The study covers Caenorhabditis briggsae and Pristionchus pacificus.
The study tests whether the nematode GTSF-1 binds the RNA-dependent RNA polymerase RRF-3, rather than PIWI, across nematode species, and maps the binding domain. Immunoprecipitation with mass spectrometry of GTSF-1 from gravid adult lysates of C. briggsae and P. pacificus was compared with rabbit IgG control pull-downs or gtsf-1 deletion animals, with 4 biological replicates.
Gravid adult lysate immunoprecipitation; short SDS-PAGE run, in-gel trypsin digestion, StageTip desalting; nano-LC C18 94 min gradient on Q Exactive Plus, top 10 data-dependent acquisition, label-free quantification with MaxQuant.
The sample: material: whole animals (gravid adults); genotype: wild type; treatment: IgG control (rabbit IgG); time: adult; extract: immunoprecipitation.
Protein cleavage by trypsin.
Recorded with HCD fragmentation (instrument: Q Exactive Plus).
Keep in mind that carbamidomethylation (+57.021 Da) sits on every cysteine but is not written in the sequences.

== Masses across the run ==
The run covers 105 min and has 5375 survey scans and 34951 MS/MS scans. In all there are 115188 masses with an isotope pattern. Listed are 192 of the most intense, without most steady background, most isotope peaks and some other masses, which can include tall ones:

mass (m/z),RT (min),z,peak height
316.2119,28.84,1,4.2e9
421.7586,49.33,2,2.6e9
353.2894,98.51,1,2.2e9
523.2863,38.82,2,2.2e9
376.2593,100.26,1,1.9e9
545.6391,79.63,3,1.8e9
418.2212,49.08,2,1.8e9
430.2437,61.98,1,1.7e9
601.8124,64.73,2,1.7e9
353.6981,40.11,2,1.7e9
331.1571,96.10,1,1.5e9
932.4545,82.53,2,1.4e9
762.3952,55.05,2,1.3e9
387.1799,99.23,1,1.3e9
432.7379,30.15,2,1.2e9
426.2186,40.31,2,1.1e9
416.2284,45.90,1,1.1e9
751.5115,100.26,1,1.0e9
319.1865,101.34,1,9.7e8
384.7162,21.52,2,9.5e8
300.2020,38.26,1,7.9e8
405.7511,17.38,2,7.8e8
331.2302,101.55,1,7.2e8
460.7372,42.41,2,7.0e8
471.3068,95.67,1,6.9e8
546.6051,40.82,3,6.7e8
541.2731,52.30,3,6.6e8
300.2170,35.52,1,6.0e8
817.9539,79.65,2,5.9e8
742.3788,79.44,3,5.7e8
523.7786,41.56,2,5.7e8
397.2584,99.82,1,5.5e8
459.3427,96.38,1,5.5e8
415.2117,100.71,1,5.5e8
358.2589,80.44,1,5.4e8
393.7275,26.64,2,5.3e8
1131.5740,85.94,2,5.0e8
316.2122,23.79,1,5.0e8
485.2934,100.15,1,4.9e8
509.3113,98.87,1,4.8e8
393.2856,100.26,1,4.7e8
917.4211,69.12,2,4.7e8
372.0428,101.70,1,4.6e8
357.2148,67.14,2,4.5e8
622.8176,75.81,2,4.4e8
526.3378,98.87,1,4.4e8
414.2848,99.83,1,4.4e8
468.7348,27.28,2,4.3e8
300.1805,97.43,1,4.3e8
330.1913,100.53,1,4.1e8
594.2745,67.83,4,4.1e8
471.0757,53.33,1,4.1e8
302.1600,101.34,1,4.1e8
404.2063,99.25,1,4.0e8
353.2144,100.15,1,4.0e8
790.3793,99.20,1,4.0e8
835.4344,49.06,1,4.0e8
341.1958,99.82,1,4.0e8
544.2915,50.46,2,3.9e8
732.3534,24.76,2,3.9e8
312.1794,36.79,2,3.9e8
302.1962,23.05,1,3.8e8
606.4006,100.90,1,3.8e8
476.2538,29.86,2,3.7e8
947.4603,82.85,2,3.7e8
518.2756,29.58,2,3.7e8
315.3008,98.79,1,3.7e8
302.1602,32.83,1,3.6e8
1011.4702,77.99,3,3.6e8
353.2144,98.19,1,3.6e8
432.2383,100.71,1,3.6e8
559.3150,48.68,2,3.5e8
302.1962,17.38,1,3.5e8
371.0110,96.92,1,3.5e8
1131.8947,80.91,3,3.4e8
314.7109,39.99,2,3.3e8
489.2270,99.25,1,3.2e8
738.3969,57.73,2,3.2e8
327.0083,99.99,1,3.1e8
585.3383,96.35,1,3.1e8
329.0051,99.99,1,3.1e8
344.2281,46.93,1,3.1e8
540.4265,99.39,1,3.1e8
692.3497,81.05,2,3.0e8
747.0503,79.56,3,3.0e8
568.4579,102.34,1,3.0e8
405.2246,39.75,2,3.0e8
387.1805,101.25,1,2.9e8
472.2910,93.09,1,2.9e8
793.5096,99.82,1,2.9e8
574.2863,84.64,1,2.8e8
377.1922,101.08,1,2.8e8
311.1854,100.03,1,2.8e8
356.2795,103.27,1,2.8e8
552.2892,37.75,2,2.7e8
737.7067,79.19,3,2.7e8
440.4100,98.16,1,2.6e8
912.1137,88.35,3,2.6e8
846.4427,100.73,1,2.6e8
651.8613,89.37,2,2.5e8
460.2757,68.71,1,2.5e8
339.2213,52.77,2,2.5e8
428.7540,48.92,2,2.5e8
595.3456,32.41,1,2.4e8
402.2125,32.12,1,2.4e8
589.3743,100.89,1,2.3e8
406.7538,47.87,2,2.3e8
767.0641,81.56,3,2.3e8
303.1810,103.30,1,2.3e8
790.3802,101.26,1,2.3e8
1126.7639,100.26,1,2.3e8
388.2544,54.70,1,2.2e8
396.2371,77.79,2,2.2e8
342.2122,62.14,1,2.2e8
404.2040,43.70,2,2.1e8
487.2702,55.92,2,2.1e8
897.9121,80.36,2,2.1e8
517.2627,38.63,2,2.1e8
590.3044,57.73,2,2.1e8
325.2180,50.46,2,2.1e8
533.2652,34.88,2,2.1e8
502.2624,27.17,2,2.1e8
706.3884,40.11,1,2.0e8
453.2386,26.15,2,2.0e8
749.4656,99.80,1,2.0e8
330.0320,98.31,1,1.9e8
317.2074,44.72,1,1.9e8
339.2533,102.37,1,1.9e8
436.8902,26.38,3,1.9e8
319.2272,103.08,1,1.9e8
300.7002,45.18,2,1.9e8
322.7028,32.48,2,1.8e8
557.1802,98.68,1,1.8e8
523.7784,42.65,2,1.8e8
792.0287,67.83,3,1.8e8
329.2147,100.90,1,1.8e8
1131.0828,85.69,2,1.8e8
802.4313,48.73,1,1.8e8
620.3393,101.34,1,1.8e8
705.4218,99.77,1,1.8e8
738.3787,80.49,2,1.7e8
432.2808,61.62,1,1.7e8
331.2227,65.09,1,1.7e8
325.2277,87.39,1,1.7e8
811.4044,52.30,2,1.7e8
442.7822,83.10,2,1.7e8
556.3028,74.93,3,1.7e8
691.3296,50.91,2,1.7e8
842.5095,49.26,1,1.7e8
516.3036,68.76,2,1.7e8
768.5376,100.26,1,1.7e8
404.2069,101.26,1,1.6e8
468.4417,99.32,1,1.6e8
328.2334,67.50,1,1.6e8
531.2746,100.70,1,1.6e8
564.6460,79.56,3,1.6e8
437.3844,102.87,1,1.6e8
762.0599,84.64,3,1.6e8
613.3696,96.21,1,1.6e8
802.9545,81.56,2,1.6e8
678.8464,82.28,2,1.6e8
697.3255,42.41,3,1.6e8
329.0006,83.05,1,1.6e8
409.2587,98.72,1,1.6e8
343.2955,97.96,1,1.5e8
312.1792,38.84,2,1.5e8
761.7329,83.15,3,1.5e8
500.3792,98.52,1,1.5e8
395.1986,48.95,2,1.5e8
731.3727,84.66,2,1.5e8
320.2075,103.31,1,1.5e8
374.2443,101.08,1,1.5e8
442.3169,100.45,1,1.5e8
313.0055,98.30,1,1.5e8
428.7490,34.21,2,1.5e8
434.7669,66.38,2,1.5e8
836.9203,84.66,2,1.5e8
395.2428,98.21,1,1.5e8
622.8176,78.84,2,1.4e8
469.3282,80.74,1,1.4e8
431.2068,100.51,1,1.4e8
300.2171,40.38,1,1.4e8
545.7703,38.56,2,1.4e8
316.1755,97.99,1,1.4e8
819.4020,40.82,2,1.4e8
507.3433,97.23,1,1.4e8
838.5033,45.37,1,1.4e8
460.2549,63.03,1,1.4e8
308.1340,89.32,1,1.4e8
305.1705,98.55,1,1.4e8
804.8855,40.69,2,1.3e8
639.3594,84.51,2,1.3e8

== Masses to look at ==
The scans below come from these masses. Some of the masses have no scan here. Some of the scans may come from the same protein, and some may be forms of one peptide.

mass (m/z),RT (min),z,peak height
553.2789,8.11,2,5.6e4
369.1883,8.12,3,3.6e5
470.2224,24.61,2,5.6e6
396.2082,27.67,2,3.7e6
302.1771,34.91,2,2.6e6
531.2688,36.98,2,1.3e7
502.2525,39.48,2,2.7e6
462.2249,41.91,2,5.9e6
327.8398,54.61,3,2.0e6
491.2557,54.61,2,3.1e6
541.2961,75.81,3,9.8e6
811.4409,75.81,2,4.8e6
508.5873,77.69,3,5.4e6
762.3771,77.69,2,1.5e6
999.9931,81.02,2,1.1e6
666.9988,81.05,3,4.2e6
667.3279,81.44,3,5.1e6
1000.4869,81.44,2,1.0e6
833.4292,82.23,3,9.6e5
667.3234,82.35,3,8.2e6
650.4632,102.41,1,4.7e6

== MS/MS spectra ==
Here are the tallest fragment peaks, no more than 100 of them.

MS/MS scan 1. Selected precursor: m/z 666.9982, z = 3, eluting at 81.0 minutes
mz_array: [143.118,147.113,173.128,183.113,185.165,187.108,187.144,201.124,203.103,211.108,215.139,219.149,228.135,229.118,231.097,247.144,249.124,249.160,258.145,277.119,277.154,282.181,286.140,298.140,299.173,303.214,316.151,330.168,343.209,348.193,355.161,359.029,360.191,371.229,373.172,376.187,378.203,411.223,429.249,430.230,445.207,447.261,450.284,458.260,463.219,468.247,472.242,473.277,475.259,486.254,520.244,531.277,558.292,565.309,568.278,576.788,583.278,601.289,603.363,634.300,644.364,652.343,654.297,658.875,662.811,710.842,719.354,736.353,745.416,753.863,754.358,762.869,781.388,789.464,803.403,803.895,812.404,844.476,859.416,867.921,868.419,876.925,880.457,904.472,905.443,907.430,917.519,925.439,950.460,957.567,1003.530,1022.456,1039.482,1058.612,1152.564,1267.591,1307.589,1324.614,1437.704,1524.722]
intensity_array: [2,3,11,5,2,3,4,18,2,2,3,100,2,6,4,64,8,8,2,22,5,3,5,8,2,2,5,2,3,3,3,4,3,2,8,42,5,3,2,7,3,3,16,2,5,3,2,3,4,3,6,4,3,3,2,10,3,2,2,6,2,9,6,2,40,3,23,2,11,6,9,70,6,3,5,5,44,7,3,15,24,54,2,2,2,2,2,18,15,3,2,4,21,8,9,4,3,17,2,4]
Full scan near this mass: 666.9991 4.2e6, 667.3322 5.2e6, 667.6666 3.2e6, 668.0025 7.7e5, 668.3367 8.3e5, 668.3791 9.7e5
Ranked matches:
1) VFEVSLGDLNGSESDFRK | 99%
Source protein: Small ribosomal subunit protein eS1 (WBGene00108450, A0A454XKL7, Pristionchus pacificus)
Interpreted peaks:
147.11 → y1
303.21 → y2
450.28 → y3
565.31 → y4
652.34 → y5
781.39 → y6
868.42 → y7
925.44 → y8
463.22 → y8(2+)
1039.48 → y9
520.24 → y9(2+)
1152.56 → y10
576.79 → y10(2+)
1267.59 → y11
634.30 → y11(2+)
1324.61 → y12
662.81 → y12(2+)
1437.70 → y13
719.35 → y13(2+)
1524.72 → y14
762.87 → y14(2+)
812.40 → y15(2+)
876.93 → y16(2+)
950.46 → y17(2+)
247.14 → b2
376.19 → b3
475.26 → b4
907.43 → y8-H2O
1022.46 → y9-NH3
568.28 → y10-NH3(2+)
1307.59 → y12-NH3
654.30 → y12-NH3(2+)
710.84 → y13-NH3(2+)
753.86 → y14-H2O(2+)
754.36 → y14-NH3(2+)
803.40 → y15-H2O(2+)
803.90 → y15-NH3(2+)
867.92 → y16-H2O(2+)
219.15 → a2
348.19 → a3
447.26 → a4
173.13 → int SL-CO
183.11 → int SL-H2O
187.11 → int VS
201.12 → int SL
211.11 → int EV-H2O
228.14 → int LN
229.12 → int EV
249.12 → int FE-CO
258.15 → int SLG
277.12 → int FE
286.14 → int LGD
298.14 → int EVS-H2O
316.15 → int EVS
373.17 → int SLGD
Likely interfering peptide: YLTLVTITPEGK, 2+, precursor 667.88. Ions: b2 277.15, b3 378.20, y4 430.23, y5 531.28, y6 644.36, y8 844.48, y9 957.57, y10 1058.61

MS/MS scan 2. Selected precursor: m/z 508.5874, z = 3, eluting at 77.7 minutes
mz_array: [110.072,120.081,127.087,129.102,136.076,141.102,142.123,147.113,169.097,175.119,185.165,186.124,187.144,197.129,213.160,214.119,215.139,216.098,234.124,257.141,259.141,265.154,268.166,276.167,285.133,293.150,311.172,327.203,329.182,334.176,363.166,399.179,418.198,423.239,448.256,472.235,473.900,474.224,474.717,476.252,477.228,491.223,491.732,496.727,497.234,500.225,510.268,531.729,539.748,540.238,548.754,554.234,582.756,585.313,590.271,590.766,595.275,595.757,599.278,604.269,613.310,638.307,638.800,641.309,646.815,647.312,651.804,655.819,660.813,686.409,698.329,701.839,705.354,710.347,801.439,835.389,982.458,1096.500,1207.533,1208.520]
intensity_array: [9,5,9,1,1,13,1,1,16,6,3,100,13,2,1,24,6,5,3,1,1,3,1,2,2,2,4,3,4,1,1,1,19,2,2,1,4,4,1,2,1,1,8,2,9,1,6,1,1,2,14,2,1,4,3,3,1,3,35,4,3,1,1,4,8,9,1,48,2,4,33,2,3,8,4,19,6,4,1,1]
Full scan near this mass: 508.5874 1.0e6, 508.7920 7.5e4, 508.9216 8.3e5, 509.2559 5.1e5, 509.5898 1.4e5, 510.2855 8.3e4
Ranked matches:
1) NVLTNFHGMSFTR | 99%
Source protein: Small ribosomal subunit protein eS1 (WBGene00108450, A0A454XKL7, Pristionchus pacificus)
Interpreted peaks:
175.12 → y1
276.17 → y2
423.24 → y3
510.27 → y4
641.31 → y5
698.33 → y6
835.39 → y7
418.20 → y7(2+)
982.46 → y8
491.73 → y8(2+)
1096.50 → y9
548.75 → y9(2+)
599.28 → y10(2+)
655.82 → y11(2+)
705.35 → y12(2+)
214.12 → b2
327.20 → b3
259.14 → y2-NH3
539.75 → y9-H2O(2+)
540.24 → y9-NH3(2+)
590.27 → y10-H2O(2+)
590.77 → y10-NH3(2+)
646.82 → y11-H2O(2+)
647.31 → y11-NH3(2+)
186.12 → a2
185.17 → int VL-CO
187.14 → int LT-CO
197.13 → int LT-H2O
213.16 → int VL
215.14 → int LT
216.10 → int TN
257.14 → int FH-CO
285.13 → int FH
311.17 → int LTN-H2O
329.18 → int LTN
363.17 → int TNF
399.18 → int NFH
476.25 → int LTNF
500.23 → int TNFH
110.07 → imm. H
120.08 → imm. F

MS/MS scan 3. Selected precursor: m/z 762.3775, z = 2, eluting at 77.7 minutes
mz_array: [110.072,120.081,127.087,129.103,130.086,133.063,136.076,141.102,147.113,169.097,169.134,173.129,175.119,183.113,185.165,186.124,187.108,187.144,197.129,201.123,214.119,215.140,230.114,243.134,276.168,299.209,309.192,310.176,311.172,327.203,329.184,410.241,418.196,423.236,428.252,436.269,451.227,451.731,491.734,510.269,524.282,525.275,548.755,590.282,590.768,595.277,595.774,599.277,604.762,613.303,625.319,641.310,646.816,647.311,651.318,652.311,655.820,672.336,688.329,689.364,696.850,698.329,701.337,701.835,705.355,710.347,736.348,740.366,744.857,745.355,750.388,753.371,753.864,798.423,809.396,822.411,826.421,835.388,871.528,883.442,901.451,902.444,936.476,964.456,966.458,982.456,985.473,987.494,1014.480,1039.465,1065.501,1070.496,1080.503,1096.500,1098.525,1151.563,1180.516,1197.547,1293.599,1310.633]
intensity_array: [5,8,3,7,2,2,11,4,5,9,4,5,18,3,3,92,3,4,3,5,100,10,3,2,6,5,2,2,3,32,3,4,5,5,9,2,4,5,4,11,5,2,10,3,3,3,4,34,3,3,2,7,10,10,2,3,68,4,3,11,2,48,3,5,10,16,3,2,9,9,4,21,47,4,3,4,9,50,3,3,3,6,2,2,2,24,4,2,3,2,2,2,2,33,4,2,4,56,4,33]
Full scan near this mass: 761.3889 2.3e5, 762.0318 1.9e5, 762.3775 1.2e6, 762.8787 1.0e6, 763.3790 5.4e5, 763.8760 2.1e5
The same neutral mass as scan 2, at another charge and at about the same time. Shared peaks include scan 2's y7(2+), y8, y8(2+), y9, y9(2+), y10(2+), y11(2+) and y12(2+).
Ranked matches:
1) NVLTNFHGMSFTR | 99%
Source protein: Small ribosomal subunit protein eS1 (WBGene00108450, A0A454XKL7, Pristionchus pacificus)
Interpreted peaks:
175.12 → y1
276.17 → y2
423.24 → y3
510.27 → y4
641.31 → y5
698.33 → y6
835.39 → y7
418.20 → y7(2+)
982.46 → y8
491.73 → y8(2+)
1096.50 → y9
548.76 → y9(2+)
1197.55 → y10
599.28 → y10(2+)
1310.63 → y11
655.82 → y11(2+)
705.36 → y12(2+)
214.12 → b2
327.20 → b3
428.25 → b4
689.36 → b6
826.42 → b7
883.44 → b8
1014.48 → b9
1180.52 → y10-NH3
590.77 → y10-NH3(2+)
1293.60 → y11-NH3
646.82 → y11-H2O(2+)
647.31 → y11-NH3(2+)
309.19 → b3-H2O
310.18 → b3-NH3
410.24 → b4-H2O
524.28 → b5-H2O
672.34 → b6-NH3
809.40 → b7-NH3
186.12 → a2
299.21 → a3
798.42 → a7
753.37 → parent-H2O(2+)
753.86 → parent-NH3(2+)
187.14 → int LT-CO
197.13 → int LT-H2O
215.14 → int LT
311.17 → int LTN-H2O
329.18 → int LTN
110.07 → imm. H
120.08 → imm. F

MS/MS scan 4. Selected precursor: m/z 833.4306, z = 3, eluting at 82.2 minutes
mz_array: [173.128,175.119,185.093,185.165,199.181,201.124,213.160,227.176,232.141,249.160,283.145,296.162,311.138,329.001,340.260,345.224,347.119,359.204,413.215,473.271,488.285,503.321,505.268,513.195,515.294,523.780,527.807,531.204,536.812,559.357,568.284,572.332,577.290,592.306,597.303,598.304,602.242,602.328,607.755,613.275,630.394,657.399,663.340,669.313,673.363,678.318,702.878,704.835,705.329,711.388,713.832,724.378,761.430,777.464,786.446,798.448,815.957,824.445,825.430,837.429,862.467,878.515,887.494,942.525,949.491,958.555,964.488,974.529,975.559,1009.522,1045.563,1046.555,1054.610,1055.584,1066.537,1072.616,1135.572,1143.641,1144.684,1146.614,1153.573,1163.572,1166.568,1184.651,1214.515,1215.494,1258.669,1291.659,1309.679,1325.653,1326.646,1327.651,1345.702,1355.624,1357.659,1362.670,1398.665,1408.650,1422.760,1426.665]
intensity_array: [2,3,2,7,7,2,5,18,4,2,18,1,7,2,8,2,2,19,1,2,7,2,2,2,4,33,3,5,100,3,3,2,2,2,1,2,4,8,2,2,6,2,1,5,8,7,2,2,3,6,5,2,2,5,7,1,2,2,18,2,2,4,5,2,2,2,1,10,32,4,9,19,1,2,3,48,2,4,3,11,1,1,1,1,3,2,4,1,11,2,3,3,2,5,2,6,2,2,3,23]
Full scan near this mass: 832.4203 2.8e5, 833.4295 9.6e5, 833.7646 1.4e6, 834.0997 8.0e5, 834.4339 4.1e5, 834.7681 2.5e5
Ranked matches:
1) IVTM[Oxidation]HINPSGSSDAPPTFATLLGR | 99%
Source protein: Collagen (WBGene00274166, A0A454XYF8, Pristionchus pacificus)
Interpreted peaks:
175.12 → y1
232.14 → y2
345.22 → y3
559.36 → y5
630.39 → y6
777.46 → y7
878.52 → y8
975.56 → y9
488.29 → y9(2+)
1072.62 → y10
536.81 → y10(2+)
1143.64 → y11
572.33 → y11(2+)
1258.67 → y12
1345.70 → y13
673.36 → y13(2+)
837.43 → y17(2+)
213.16 → b2
598.30 → b5
711.39 → b6
825.43 → b7
413.22 → b7(2+)
1009.52 → b9
505.27 → b9(2+)
1066.54 → b10
1153.57 → b11
577.29 → b11(2+)
1355.62 → b13
678.32 → b13(2+)
1426.67 → b14
713.83 → b14(2+)
1054.61 → y10-H2O
1055.58 → y10-NH3
527.81 → y10-H2O(2+)
761.43 → b7-CH4SO
1135.57 → b11-H2O
568.28 → b11-H2O(2+)
669.31 → b13-H2O(2+)
1362.67 → b14-CH4SO
1408.65 → b14-H2O
704.84 → b14-H2O(2+)
705.33 → b14-NH3(2+)
185.17 → a2
1398.67 → a14
173.13 → int VT-CO
185.09 → int PS
199.18 → int LL-CO
201.12 → int VT
227.18 → int LL
296.16 → int PPT
347.12 → int GSSD
531.20 → int PSGSSD

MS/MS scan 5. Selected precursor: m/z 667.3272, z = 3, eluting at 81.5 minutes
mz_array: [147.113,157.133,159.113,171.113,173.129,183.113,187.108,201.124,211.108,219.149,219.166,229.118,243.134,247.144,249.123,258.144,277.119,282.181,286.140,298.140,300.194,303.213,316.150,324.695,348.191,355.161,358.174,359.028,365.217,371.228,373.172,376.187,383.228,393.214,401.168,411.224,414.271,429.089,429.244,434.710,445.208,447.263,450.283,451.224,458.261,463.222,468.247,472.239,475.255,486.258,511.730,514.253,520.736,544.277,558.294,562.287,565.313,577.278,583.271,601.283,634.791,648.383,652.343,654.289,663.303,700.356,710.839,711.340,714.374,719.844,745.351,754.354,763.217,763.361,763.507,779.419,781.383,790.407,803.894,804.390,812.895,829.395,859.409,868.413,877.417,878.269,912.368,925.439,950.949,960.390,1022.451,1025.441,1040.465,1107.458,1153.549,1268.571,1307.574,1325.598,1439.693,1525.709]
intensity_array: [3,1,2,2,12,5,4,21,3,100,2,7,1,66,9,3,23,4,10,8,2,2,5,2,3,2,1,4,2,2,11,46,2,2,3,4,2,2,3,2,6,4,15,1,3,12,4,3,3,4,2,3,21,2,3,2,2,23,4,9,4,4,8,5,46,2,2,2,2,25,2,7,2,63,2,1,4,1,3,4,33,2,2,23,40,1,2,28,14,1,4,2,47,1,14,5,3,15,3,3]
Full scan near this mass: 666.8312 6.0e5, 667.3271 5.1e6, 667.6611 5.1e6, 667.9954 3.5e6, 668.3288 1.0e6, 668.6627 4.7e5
Relative to scan 1, the neutral mass is about 0.99 Da heavier. Recurring here: that scan's y2, y3, y4, y5, y6, y7, y8 and y8(2+). Moved by the same mass, divided by the ion's charge: that scan's y9 to 1040.47, y9(2+) to 520.74, y10 to 1153.55, y10(2+) to 577.28, y11 to 1268.57.
Ranked matches:
1) VFEVSLGDLN[Deamidated]GSESDFRK | 99%
Source protein: Small ribosomal subunit protein eS1 (WBGene00108450, A0A454XKL7, Pristionchus pacificus)
Interpreted peaks:
147.11 → y1
303.21 → y2
450.28 → y3
565.31 → y4
652.34 → y5
781.38 → y6
868.41 → y7
434.71 → y7(2+)
925.44 → y8
463.22 → y8(2+)
1040.47 → y9
520.74 → y9(2+)
1153.55 → y10
577.28 → y10(2+)
1268.57 → y11
634.79 → y11(2+)
1325.60 → y12
663.30 → y12(2+)
719.84 → y13(2+)
1525.71 → y14
763.36 → y14(2+)
812.90 → y15(2+)
877.42 → y16(2+)
950.95 → y17(2+)
247.14 → b2
376.19 → b3
475.26 → b4
562.29 → b5
1022.45 → y9-H2O
511.73 → y9-H2O(2+)
710.84 → y13-H2O(2+)
754.35 → y14-H2O(2+)
803.89 → y15-H2O(2+)
358.17 → b3-H2O
544.28 → b5-H2O
219.15 → a2
348.19 → a3
447.26 → a4
159.11 → int VS-CO
171.11 → int LG
173.13 → int SL-CO
183.11 → int SL-H2O
187.11 → int VS
201.12 → int SL
211.11 → int EV-H2O
229.12 → int EV
249.12 → int FE-CO
258.14 → int SLG
277.12 → int FE
282.18 → int VSL-H2O
286.14 → int LGD
298.14 → int EVS-H2O
300.19 → int VSL
316.15 → int EVS
373.17 → int SLGD
401.17 → int GDLN[Deamidated]
711.34 → y13-H2O(2+)+i
804.39 → y15-H2O(2+)+i

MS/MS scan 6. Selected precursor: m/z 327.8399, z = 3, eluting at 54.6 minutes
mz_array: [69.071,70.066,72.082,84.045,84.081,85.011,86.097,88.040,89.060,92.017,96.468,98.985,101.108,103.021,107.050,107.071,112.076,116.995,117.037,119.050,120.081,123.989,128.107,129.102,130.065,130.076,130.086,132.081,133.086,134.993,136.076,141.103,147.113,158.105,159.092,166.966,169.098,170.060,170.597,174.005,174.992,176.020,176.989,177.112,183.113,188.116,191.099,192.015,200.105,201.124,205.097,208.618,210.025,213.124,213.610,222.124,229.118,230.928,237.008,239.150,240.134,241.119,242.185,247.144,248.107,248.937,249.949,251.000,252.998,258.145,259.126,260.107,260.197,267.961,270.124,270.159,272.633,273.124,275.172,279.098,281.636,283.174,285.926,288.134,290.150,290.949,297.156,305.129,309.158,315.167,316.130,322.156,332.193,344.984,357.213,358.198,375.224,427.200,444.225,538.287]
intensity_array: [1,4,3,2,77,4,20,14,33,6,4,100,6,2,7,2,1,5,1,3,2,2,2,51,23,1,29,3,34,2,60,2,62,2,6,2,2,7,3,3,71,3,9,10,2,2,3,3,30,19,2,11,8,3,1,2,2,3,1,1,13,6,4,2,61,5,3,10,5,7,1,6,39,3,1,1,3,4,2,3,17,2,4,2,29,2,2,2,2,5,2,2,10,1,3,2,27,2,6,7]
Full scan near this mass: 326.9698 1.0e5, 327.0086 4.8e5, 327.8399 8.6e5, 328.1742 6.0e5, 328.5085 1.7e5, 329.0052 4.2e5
Ranked matches:
1) KEWYDIK | 99%
Source protein: Small ribosomal subunit protein eS1 (WBGene00108450, A0A454XKL7, Pristionchus pacificus)
Interpreted peaks:
147.11 → y1
260.20 → y2
375.22 → y3
188.12 → y3(2+)
538.29 → y4
258.15 → b2
444.23 → b3
129.10 → y1-H2O
130.09 → y1-NH3
242.19 → y2-H2O
357.21 → y3-H2O
358.20 → y3-NH3
240.13 → b2-H2O
241.12 → b2-NH3
213.61 → b3-H2O(2+)
101.11 → a1
84.05 → imm. E-H2O
84.08 → imm. K-NH3
86.10 → imm. L/I
88.04 → imm. D
136.08 → imm. Y
159.09 → imm. W

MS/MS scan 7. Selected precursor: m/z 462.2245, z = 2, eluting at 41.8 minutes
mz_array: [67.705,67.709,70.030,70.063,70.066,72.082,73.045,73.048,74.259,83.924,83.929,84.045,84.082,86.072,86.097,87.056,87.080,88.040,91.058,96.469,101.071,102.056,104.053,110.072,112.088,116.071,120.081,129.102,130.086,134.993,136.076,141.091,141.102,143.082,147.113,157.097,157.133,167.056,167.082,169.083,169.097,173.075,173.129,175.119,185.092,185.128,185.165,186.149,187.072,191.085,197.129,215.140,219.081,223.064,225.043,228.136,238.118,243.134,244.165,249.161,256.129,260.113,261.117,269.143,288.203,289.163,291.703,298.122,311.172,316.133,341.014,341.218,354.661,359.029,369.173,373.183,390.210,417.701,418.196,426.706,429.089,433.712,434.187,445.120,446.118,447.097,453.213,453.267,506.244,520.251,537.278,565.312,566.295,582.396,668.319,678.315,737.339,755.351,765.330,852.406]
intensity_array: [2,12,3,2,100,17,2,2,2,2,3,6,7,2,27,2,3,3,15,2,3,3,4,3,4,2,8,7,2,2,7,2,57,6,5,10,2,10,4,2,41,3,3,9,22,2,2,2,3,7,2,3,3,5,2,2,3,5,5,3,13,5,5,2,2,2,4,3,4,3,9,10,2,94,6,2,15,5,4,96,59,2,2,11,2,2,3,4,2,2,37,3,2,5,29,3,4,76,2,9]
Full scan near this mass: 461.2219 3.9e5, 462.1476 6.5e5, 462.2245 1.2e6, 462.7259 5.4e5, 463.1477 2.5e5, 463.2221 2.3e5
Ranked matches:
1) APSMFTNR | 99%
Source protein: Small ribosomal subunit protein eS1 (WBGene00108450, A0A454XKL7, Pristionchus pacificus)
Interpreted peaks:
175.12 → y1
289.16 → y2
390.21 → y3
537.28 → y4
269.14 → y4(2+)
668.32 → y5
755.35 → y6
852.41 → y7
426.71 → y7(2+)
169.10 → b2
256.13 → b3
373.18 → y3-NH3
520.25 → y4-NH3
737.34 → y6-H2O
369.17 → y6-H2O(2+)
417.70 → y7-H2O(2+)
418.20 → y7-NH3(2+)
238.12 → b3-H2O
141.10 → a2
228.14 → a3
157.10 → int PS-CO
167.08 → int PS-H2O
185.09 → int PS
191.09 → int SM-CO
219.08 → int SM
298.12 → int PSM-H2O
316.13 → int PSM
70.07 → imm. P
87.06 → imm. N
104.05 → imm. M
112.09 → imm. R-NH3
120.08 → imm. F

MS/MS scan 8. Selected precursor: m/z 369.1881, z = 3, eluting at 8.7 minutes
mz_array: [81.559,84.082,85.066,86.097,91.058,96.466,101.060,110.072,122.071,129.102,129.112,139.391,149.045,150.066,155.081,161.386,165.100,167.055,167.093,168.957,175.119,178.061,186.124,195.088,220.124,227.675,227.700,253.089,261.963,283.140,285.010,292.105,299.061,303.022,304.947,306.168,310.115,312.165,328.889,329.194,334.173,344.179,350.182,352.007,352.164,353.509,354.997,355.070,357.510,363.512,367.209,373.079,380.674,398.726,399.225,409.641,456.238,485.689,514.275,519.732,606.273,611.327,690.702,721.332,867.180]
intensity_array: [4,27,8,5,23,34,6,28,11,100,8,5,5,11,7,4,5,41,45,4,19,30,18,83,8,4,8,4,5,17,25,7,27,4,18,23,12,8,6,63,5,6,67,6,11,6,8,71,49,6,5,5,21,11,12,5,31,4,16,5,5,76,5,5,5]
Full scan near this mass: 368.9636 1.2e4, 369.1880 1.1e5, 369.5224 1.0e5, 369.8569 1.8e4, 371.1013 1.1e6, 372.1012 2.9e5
Ranked matches:
1) GHDGKPGQPGR | 99%
Source protein: Collagen (WBGene00274166, A0A454XYF8, Pristionchus pacificus)
Interpreted peaks:
175.12 → y1
329.19 → y3
165.10 → y3(2+)
514.28 → y5
611.33 → y6
306.17 → y6(2+)
398.73 → y8(2+)
456.24 → y9(2+)
350.18 → y10(3+)
195.09 → b2
310.12 → b3
312.17 → y3-NH3
292.11 → b3-H2O
380.67 → b8-NH3(2+)
167.09 → a2
363.51 → parent-NH3(3+)
283.14 → int PGQ
84.08 → imm. K-NH3
110.07 → imm. H

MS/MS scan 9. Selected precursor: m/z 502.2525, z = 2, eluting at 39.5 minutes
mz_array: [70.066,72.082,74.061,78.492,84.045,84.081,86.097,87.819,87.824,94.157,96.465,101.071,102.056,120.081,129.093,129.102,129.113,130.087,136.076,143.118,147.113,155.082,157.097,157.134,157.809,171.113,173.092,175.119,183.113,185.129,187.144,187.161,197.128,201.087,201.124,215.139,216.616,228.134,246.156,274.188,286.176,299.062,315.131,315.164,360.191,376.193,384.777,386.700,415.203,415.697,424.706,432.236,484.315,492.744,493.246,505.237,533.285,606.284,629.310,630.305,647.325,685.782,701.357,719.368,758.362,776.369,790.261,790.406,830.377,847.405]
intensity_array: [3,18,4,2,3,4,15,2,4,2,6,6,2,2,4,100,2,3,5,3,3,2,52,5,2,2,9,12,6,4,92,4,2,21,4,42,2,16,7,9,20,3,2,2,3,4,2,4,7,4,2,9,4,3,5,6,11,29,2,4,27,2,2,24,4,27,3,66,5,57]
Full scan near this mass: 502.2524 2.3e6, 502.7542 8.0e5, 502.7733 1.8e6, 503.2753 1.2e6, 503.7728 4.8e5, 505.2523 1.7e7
Ranked matches:
1) GVAENTWAR | 99%
Source protein: Collagen (WBGene00274166, A0A454XYF8, Pristionchus pacificus)
Interpreted peaks:
175.12 → y1
246.16 → y2
432.24 → y3
533.29 → y4
647.33 → y5
776.37 → y6
847.41 → y7
157.10 → b2
228.13 → b3
629.31 → y5-H2O
630.31 → y5-NH3
315.16 → y5-H2O(2+)
830.38 → y7-NH3
415.70 → y7-NH3(2+)
129.10 → a2
493.25 → parent-H2O(2+)
143.12 → int VA-CO
171.11 → int VA
173.09 → int AE-CO
201.09 → int AE
315.13 → int AEN
72.08 → imm. V
74.06 → imm. T
84.05 → imm. E-H2O
102.06 → imm. E
129.11 → imm. R
Likely interfering peptide: TLALTENSR, 2+, precursor 502.77. Ions: b2 215.14, b3 286.18, y3 376.19, y4 505.24, y5 606.28, y6 719.37, y7 790.41

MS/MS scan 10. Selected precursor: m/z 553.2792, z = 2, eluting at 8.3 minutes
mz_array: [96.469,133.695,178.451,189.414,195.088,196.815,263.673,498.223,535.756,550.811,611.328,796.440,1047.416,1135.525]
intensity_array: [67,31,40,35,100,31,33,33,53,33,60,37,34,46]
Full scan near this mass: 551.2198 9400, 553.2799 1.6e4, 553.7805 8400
Ranked matches:
1) GHDGKPGQPGR | 90%
Source protein: Collagen (WBGene00274166, A0A454XYF8, Pristionchus pacificus)
Interpreted peaks:
611.33 → y6
796.44 → y8
195.09 → b2

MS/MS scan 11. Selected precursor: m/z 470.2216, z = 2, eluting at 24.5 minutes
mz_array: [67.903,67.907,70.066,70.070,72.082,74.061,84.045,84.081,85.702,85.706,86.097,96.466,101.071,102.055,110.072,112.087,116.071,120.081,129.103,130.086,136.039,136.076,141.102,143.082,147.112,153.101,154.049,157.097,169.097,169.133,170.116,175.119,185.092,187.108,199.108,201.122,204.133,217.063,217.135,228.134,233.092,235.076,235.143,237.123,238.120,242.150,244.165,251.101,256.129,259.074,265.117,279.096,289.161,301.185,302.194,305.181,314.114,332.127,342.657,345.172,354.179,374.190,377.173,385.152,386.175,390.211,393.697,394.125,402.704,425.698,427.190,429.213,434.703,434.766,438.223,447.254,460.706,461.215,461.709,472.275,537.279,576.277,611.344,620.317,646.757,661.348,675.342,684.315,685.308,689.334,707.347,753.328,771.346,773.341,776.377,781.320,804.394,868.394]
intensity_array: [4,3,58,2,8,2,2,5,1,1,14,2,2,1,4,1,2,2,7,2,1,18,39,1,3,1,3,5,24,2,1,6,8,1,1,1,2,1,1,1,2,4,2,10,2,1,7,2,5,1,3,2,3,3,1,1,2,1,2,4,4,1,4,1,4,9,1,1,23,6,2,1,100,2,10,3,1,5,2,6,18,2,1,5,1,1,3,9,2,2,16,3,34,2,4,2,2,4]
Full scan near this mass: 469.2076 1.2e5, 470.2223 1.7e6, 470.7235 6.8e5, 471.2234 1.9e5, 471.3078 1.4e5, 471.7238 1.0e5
Against scan 7, the neutral mass is about 15.99 Da heavier. The peaks in common include scan 7's b2, b3, y1, y2, y3 and y4. Moved by the same mass, divided by the ion's charge: that scan's y5 to 684.32, y6 to 771.35, y7 to 868.39, y7(2+) to 434.70.
Ranked matches:
1) APSM[Oxidation]FTNR | 99%
Source protein: Small ribosomal subunit protein eS1 (WBGene00108450, A0A454XKL7, Pristionchus pacificus)
Interpreted peaks:
175.12 → y1
289.16 → y2
390.21 → y3
537.28 → y4
684.32 → y5
342.66 → y5(2+)
771.35 → y6
386.18 → y6(2+)
868.39 → y7
434.70 → y7(2+)
169.10 → b2
256.13 → b3
620.32 → y5-CH4SO
707.35 → y6-CH4SO
753.33 → y6-H2O
354.18 → y6-CH4SO(2+)
377.17 → y6-H2O(2+)
402.70 → y7-CH4SO(2+)
425.70 → y7-H2O(2+)
238.12 → b3-H2O
385.15 → b4-H2O
141.10 → a2
228.13 → a3
438.22 → parent-CH4SO(2+)
461.22 → parent-H2O(2+)
461.71 → parent-NH3(2+)
157.10 → int PS-CO
185.09 → int PS
217.06 → int SM[Oxidation]-H2O
235.08 → int SM[Oxidation]
332.13 → int PSM[Oxidation]
70.07 → imm. P
74.06 → imm. T
112.09 → imm. R-NH3
120.08 → imm. F

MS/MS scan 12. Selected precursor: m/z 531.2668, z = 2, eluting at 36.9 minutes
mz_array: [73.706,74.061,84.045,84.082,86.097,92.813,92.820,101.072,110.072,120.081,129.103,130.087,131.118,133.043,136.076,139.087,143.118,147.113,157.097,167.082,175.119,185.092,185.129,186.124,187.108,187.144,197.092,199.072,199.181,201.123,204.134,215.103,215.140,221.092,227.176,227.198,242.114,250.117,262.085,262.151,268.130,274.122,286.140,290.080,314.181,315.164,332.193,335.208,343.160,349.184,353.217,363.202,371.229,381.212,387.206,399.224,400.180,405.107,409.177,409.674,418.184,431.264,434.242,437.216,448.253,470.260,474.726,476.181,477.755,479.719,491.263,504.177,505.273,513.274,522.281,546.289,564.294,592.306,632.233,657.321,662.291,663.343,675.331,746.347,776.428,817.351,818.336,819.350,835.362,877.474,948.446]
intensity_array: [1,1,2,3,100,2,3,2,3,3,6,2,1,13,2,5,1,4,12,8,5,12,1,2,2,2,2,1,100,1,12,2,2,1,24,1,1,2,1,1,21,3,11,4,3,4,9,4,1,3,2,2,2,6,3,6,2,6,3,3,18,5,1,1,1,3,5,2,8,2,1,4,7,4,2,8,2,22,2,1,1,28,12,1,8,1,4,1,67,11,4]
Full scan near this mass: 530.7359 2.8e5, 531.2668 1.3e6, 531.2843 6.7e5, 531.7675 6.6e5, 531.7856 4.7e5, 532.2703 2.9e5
Ranked matches:
1) LICEDVQGK | 99%
Source protein: Small ribosomal subunit protein eS1 (WBGene00108450, A0A454XKL7, Pristionchus pacificus)
Interpreted peaks:
147.11 → y1
204.13 → y2
332.19 → y3
431.26 → y4
546.29 → y5
675.33 → y6
835.36 → y7
418.18 → y7(2+)
948.45 → y8
474.73 → y8(2+)
227.18 → b2
387.21 → b3
129.10 → y1-H2O
130.09 → y1-NH3
186.12 → y2-H2O
187.11 → y2-NH3
314.18 → y3-H2O
315.16 → y3-NH3
657.32 → y6-H2O
817.35 → y7-H2O
818.34 → y7-NH3
409.18 → y7-H2O(2+)
409.67 → y7-NH3(2+)
199.18 → a2
215.10 → int DV
262.09 → int CE-CO
274.12 → int IC
290.08 → int CE
343.16 → int DVQ
400.18 → int DVQG
405.11 → int CED
504.18 → int CEDV
84.05 → imm. E-H2O
84.08 → imm. K-NH3
86.10 → imm. L/I
101.07 → imm. Q
133.04 → imm. C(cam)

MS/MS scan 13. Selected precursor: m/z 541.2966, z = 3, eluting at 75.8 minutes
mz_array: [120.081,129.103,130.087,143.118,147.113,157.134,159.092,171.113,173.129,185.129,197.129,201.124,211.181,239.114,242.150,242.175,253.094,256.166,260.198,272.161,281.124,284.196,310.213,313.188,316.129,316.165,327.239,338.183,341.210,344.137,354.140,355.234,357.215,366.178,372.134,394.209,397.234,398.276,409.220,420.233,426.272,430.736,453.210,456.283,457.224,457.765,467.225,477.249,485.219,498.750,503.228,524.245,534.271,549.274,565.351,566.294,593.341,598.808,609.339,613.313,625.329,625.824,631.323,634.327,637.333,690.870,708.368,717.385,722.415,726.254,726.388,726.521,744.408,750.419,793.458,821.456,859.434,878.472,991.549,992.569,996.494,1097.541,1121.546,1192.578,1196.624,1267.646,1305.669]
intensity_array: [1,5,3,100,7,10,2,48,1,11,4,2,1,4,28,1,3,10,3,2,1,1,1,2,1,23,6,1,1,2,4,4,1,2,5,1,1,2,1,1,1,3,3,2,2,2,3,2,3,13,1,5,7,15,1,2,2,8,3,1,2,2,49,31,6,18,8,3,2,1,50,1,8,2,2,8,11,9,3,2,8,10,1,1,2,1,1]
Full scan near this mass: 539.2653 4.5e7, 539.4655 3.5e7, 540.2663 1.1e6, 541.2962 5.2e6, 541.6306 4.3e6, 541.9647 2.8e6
Ranked matches:
1) GIALAVTHDIPGGCIK | 99%
Source protein: Collagen (WBGene00274166, A0A454XYF8, Pristionchus pacificus)
Interpreted peaks:
147.11 → y1
260.20 → y2
477.25 → y4
534.27 → y5
631.32 → y6
316.17 → y6(2+)
744.41 → y7
859.43 → y8
996.49 → y9
498.75 → y9(2+)
1097.54 → y10
549.27 → y10(2+)
598.81 → y11(2+)
1267.65 → y12
634.33 → y12(2+)
690.87 → y13(2+)
726.39 → y14(2+)
171.11 → b2
242.15 → b3
355.23 → b4
426.27 → b5
878.47 → b9
991.55 → b10
129.10 → y1-H2O
130.09 → y1-NH3
717.39 → y14-H2O(2+)
430.74 → b9-H2O(2+)
143.12 → a2
327.24 → a4
398.28 → a5
157.13 → int IA-CO
173.13 → int VT-CO
185.13 → int IA
201.12 → int VT
239.11 → int TH
253.09 → int HD
256.17 → int ALA
272.16 → int AVT
284.20 → int LAV
338.18 → int VTH
354.14 → int THD
366.18 → int HDI
372.13 → int PGGC
409.22 → int AVTH
453.21 → int VTHD
467.23 → int THDI
485.22 → int PGGCI

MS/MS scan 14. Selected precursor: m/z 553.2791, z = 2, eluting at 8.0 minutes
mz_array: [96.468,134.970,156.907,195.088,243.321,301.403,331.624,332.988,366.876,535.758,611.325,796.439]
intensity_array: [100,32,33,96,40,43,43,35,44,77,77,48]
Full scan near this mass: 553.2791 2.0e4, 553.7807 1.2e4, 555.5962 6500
The same precursor as scan 10 and at about the same time. The peaks in common include scan 10's b2, y6 and y8.
Ranked matches:
1) GHDGKPGQPGR | 90%
Source protein: Collagen (WBGene00274166, A0A454XYF8, Pristionchus pacificus)
Interpreted peaks:
611.33 → y6
796.44 → y8
195.09 → b2

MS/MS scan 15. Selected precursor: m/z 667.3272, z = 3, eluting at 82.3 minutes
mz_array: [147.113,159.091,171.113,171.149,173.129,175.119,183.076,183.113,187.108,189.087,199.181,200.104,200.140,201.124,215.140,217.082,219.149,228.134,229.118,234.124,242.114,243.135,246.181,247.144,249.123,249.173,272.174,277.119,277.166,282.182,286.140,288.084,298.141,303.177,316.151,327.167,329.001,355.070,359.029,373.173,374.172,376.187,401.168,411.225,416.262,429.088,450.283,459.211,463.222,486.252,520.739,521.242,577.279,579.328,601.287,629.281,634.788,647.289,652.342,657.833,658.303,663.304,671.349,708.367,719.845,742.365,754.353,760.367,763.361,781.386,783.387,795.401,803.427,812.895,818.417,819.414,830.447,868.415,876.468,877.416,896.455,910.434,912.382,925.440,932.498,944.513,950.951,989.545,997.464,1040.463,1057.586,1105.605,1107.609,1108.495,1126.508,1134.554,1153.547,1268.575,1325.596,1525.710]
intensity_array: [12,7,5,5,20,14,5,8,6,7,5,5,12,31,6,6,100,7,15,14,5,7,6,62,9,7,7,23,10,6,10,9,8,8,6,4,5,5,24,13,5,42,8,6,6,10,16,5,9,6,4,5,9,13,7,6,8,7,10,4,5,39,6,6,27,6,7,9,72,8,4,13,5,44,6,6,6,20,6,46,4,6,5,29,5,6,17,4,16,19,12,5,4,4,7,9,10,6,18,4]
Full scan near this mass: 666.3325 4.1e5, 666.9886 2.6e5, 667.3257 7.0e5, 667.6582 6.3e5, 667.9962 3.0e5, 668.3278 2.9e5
The same precursor as scan 5. Recurring here: scan 5's y12, y12(2+), y13(2+), y14, y14(2+), y15(2+), y16(2+) and y17(2+).
Ranked matches:
1) VFEVSLGDLN[Deamidated]GSESDFRK | 99%
Source protein: Small ribosomal subunit protein eS1 (WBGene00108450, A0A454XKL7, Pristionchus pacificus)
Interpreted peaks:
147.11 → y1
450.28 → y3
652.34 → y5
781.39 → y6
868.42 → y7
925.44 → y8
463.22 → y8(2+)
1040.46 → y9
520.74 → y9(2+)
1153.55 → y10
577.28 → y10(2+)
1268.58 → y11
634.79 → y11(2+)
1325.60 → y12
663.30 → y12(2+)
719.85 → y13(2+)
1525.71 → y14
763.36 → y14(2+)
812.90 → y15(2+)
877.42 → y16(2+)
950.95 → y17(2+)
247.14 → b2
376.19 → b3
754.35 → y14-H2O(2+)
219.15 → a2
171.11 → int LG
173.13 → int SL-CO
183.11 → int SL-H2O
187.11 → int VS
189.09 → int SE-CO
201.12 → int SL
217.08 → int SE
229.12 → int EV
249.12 → int FE-CO
277.12 → int FE
286.14 → int LGD
298.14 → int EVS-H2O
316.15 → int EVS
373.17 → int SLGD
401.17 → int GDLN[Deamidated]
521.24 → y9(2+)+i

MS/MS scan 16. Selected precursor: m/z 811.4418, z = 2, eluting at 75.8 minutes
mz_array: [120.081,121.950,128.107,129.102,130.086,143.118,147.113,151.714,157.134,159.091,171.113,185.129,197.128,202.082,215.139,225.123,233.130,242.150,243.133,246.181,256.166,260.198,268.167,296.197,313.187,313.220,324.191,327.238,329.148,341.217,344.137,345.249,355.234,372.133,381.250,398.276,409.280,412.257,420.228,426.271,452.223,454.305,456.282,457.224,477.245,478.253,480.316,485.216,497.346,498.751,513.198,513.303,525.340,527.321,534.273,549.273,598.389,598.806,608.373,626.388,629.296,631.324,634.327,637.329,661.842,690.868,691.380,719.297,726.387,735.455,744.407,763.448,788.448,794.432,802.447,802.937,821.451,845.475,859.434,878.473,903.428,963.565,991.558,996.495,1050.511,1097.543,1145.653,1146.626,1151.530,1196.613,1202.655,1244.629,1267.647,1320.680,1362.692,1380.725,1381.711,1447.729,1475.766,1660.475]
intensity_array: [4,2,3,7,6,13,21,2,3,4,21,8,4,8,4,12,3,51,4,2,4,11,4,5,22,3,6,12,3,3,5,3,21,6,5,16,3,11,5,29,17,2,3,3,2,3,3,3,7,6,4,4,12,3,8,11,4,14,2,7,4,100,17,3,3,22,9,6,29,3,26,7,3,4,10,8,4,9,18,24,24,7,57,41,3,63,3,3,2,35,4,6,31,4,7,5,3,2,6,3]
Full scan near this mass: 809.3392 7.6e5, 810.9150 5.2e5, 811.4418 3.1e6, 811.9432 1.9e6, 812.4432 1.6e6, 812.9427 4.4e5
Same neutral mass as scan 13, in a different charge state and at about the same time. Recurring here: that scan's y9(2+), y10, y10(2+), y11(2+), y12, y12(2+), y13(2+) and y14(2+).
Ranked matches:
1) GIALAVTHDIPGGCIK | 99%
Source protein: Collagen (WBGene00274166, A0A454XYF8, Pristionchus pacificus)
Interpreted peaks:
147.11 → y1
260.20 → y2
420.23 → y3
477.25 → y4
534.27 → y5
631.32 → y6
744.41 → y7
859.43 → y8
996.50 → y9
498.75 → y9(2+)
1097.54 → y10
549.27 → y10(2+)
1196.61 → y11
598.81 → y11(2+)
1267.65 → y12
634.33 → y12(2+)
1380.73 → y13
690.87 → y13(2+)
726.39 → y14(2+)
171.11 → b2
242.15 → b3
355.23 → b4
426.27 → b5
525.34 → b6
626.39 → b7
763.45 → b8
878.47 → b9
991.56 → b10
1202.66 → b13
1362.69 → b14
1475.77 → b15
129.10 → y1-H2O
130.09 → y1-NH3
608.37 → b7-H2O
143.12 → a2
327.24 → a4
398.28 → a5
497.35 → a6
598.39 → a7
735.46 → a8
963.57 → a10
157.13 → int IA-CO
185.13 → int IA
256.17 → int ALA
268.17 → int IPG
372.13 → int PGGC
485.22 → int PGGCI

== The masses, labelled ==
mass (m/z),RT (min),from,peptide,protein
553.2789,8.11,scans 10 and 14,GHDGKPGQPGR,Collagen (A0A454XYF8)
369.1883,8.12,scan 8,GHDGKPGQPGR,Collagen (A0A454XYF8)
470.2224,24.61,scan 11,APSM[Oxidation]FTNR,Small ribosomal subunit protein eS1 (A0A454XKL7)
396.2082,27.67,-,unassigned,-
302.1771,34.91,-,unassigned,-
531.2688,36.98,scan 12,LICEDVQGK,Small ribosomal subunit protein eS1 (A0A454XKL7)
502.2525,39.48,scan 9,GVAENTWAR,Collagen (A0A454XYF8)
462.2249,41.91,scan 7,APSMFTNR,Small ribosomal subunit protein eS1 (A0A454XKL7)
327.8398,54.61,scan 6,KEWYDIK,Small ribosomal subunit protein eS1 (A0A454XKL7)
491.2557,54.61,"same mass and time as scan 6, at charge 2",KEWYDIK,Small ribosomal subunit protein eS1 (A0A454XKL7)
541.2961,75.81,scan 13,GIALAVTHDIPGGCIK,Collagen (A0A454XYF8)
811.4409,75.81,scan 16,GIALAVTHDIPGGCIK,Collagen (A0A454XYF8)
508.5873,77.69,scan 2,NVLTNFHGMSFTR,Small ribosomal subunit protein eS1 (A0A454XKL7)
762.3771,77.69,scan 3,NVLTNFHGMSFTR,Small ribosomal subunit protein eS1 (A0A454XKL7)
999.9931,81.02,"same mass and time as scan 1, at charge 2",VFEVSLGDLNGSESDFRK,Small ribosomal subunit protein eS1 (A0A454XKL7)
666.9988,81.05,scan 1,VFEVSLGDLNGSESDFRK,Small ribosomal subunit protein eS1 (A0A454XKL7)
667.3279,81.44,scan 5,VFEVSLGDLN[Deamidated]GSESDFRK,Small ribosomal subunit protein eS1 (A0A454XKL7)
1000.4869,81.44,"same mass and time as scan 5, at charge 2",VFEVSLGDLN[Deamidated]GSESDFRK,Small ribosomal subunit protein eS1 (A0A454XKL7)
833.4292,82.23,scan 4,IVTM[Oxidation]HINPSGSSDAPPTFATLLGR,Collagen (A0A454XYF8)
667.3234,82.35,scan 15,VFEVSLGDLN[Deamidated]GSESDFRK,Small ribosomal subunit protein eS1 (A0A454XKL7)
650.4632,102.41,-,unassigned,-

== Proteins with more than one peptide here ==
- Scans 1, 2, 3, 5, 6, 7, 11, 12 and 15: 5 peptides of Small ribosomal subunit protein eS1 (WBGene00108450, A0A454XKL7, Pristionchus pacificus). These scans cover residues 25-39, 63-80 and 83-104 of its 258 residues.
- Scans 4, 8, 9, 10, 13, 14 and 16: 4 peptides of Collagen (WBGene00274166, A0A454XYF8, Pristionchus pacificus). These scans cover residues 46-78, 126-141 and 190-200 of its 314 residues.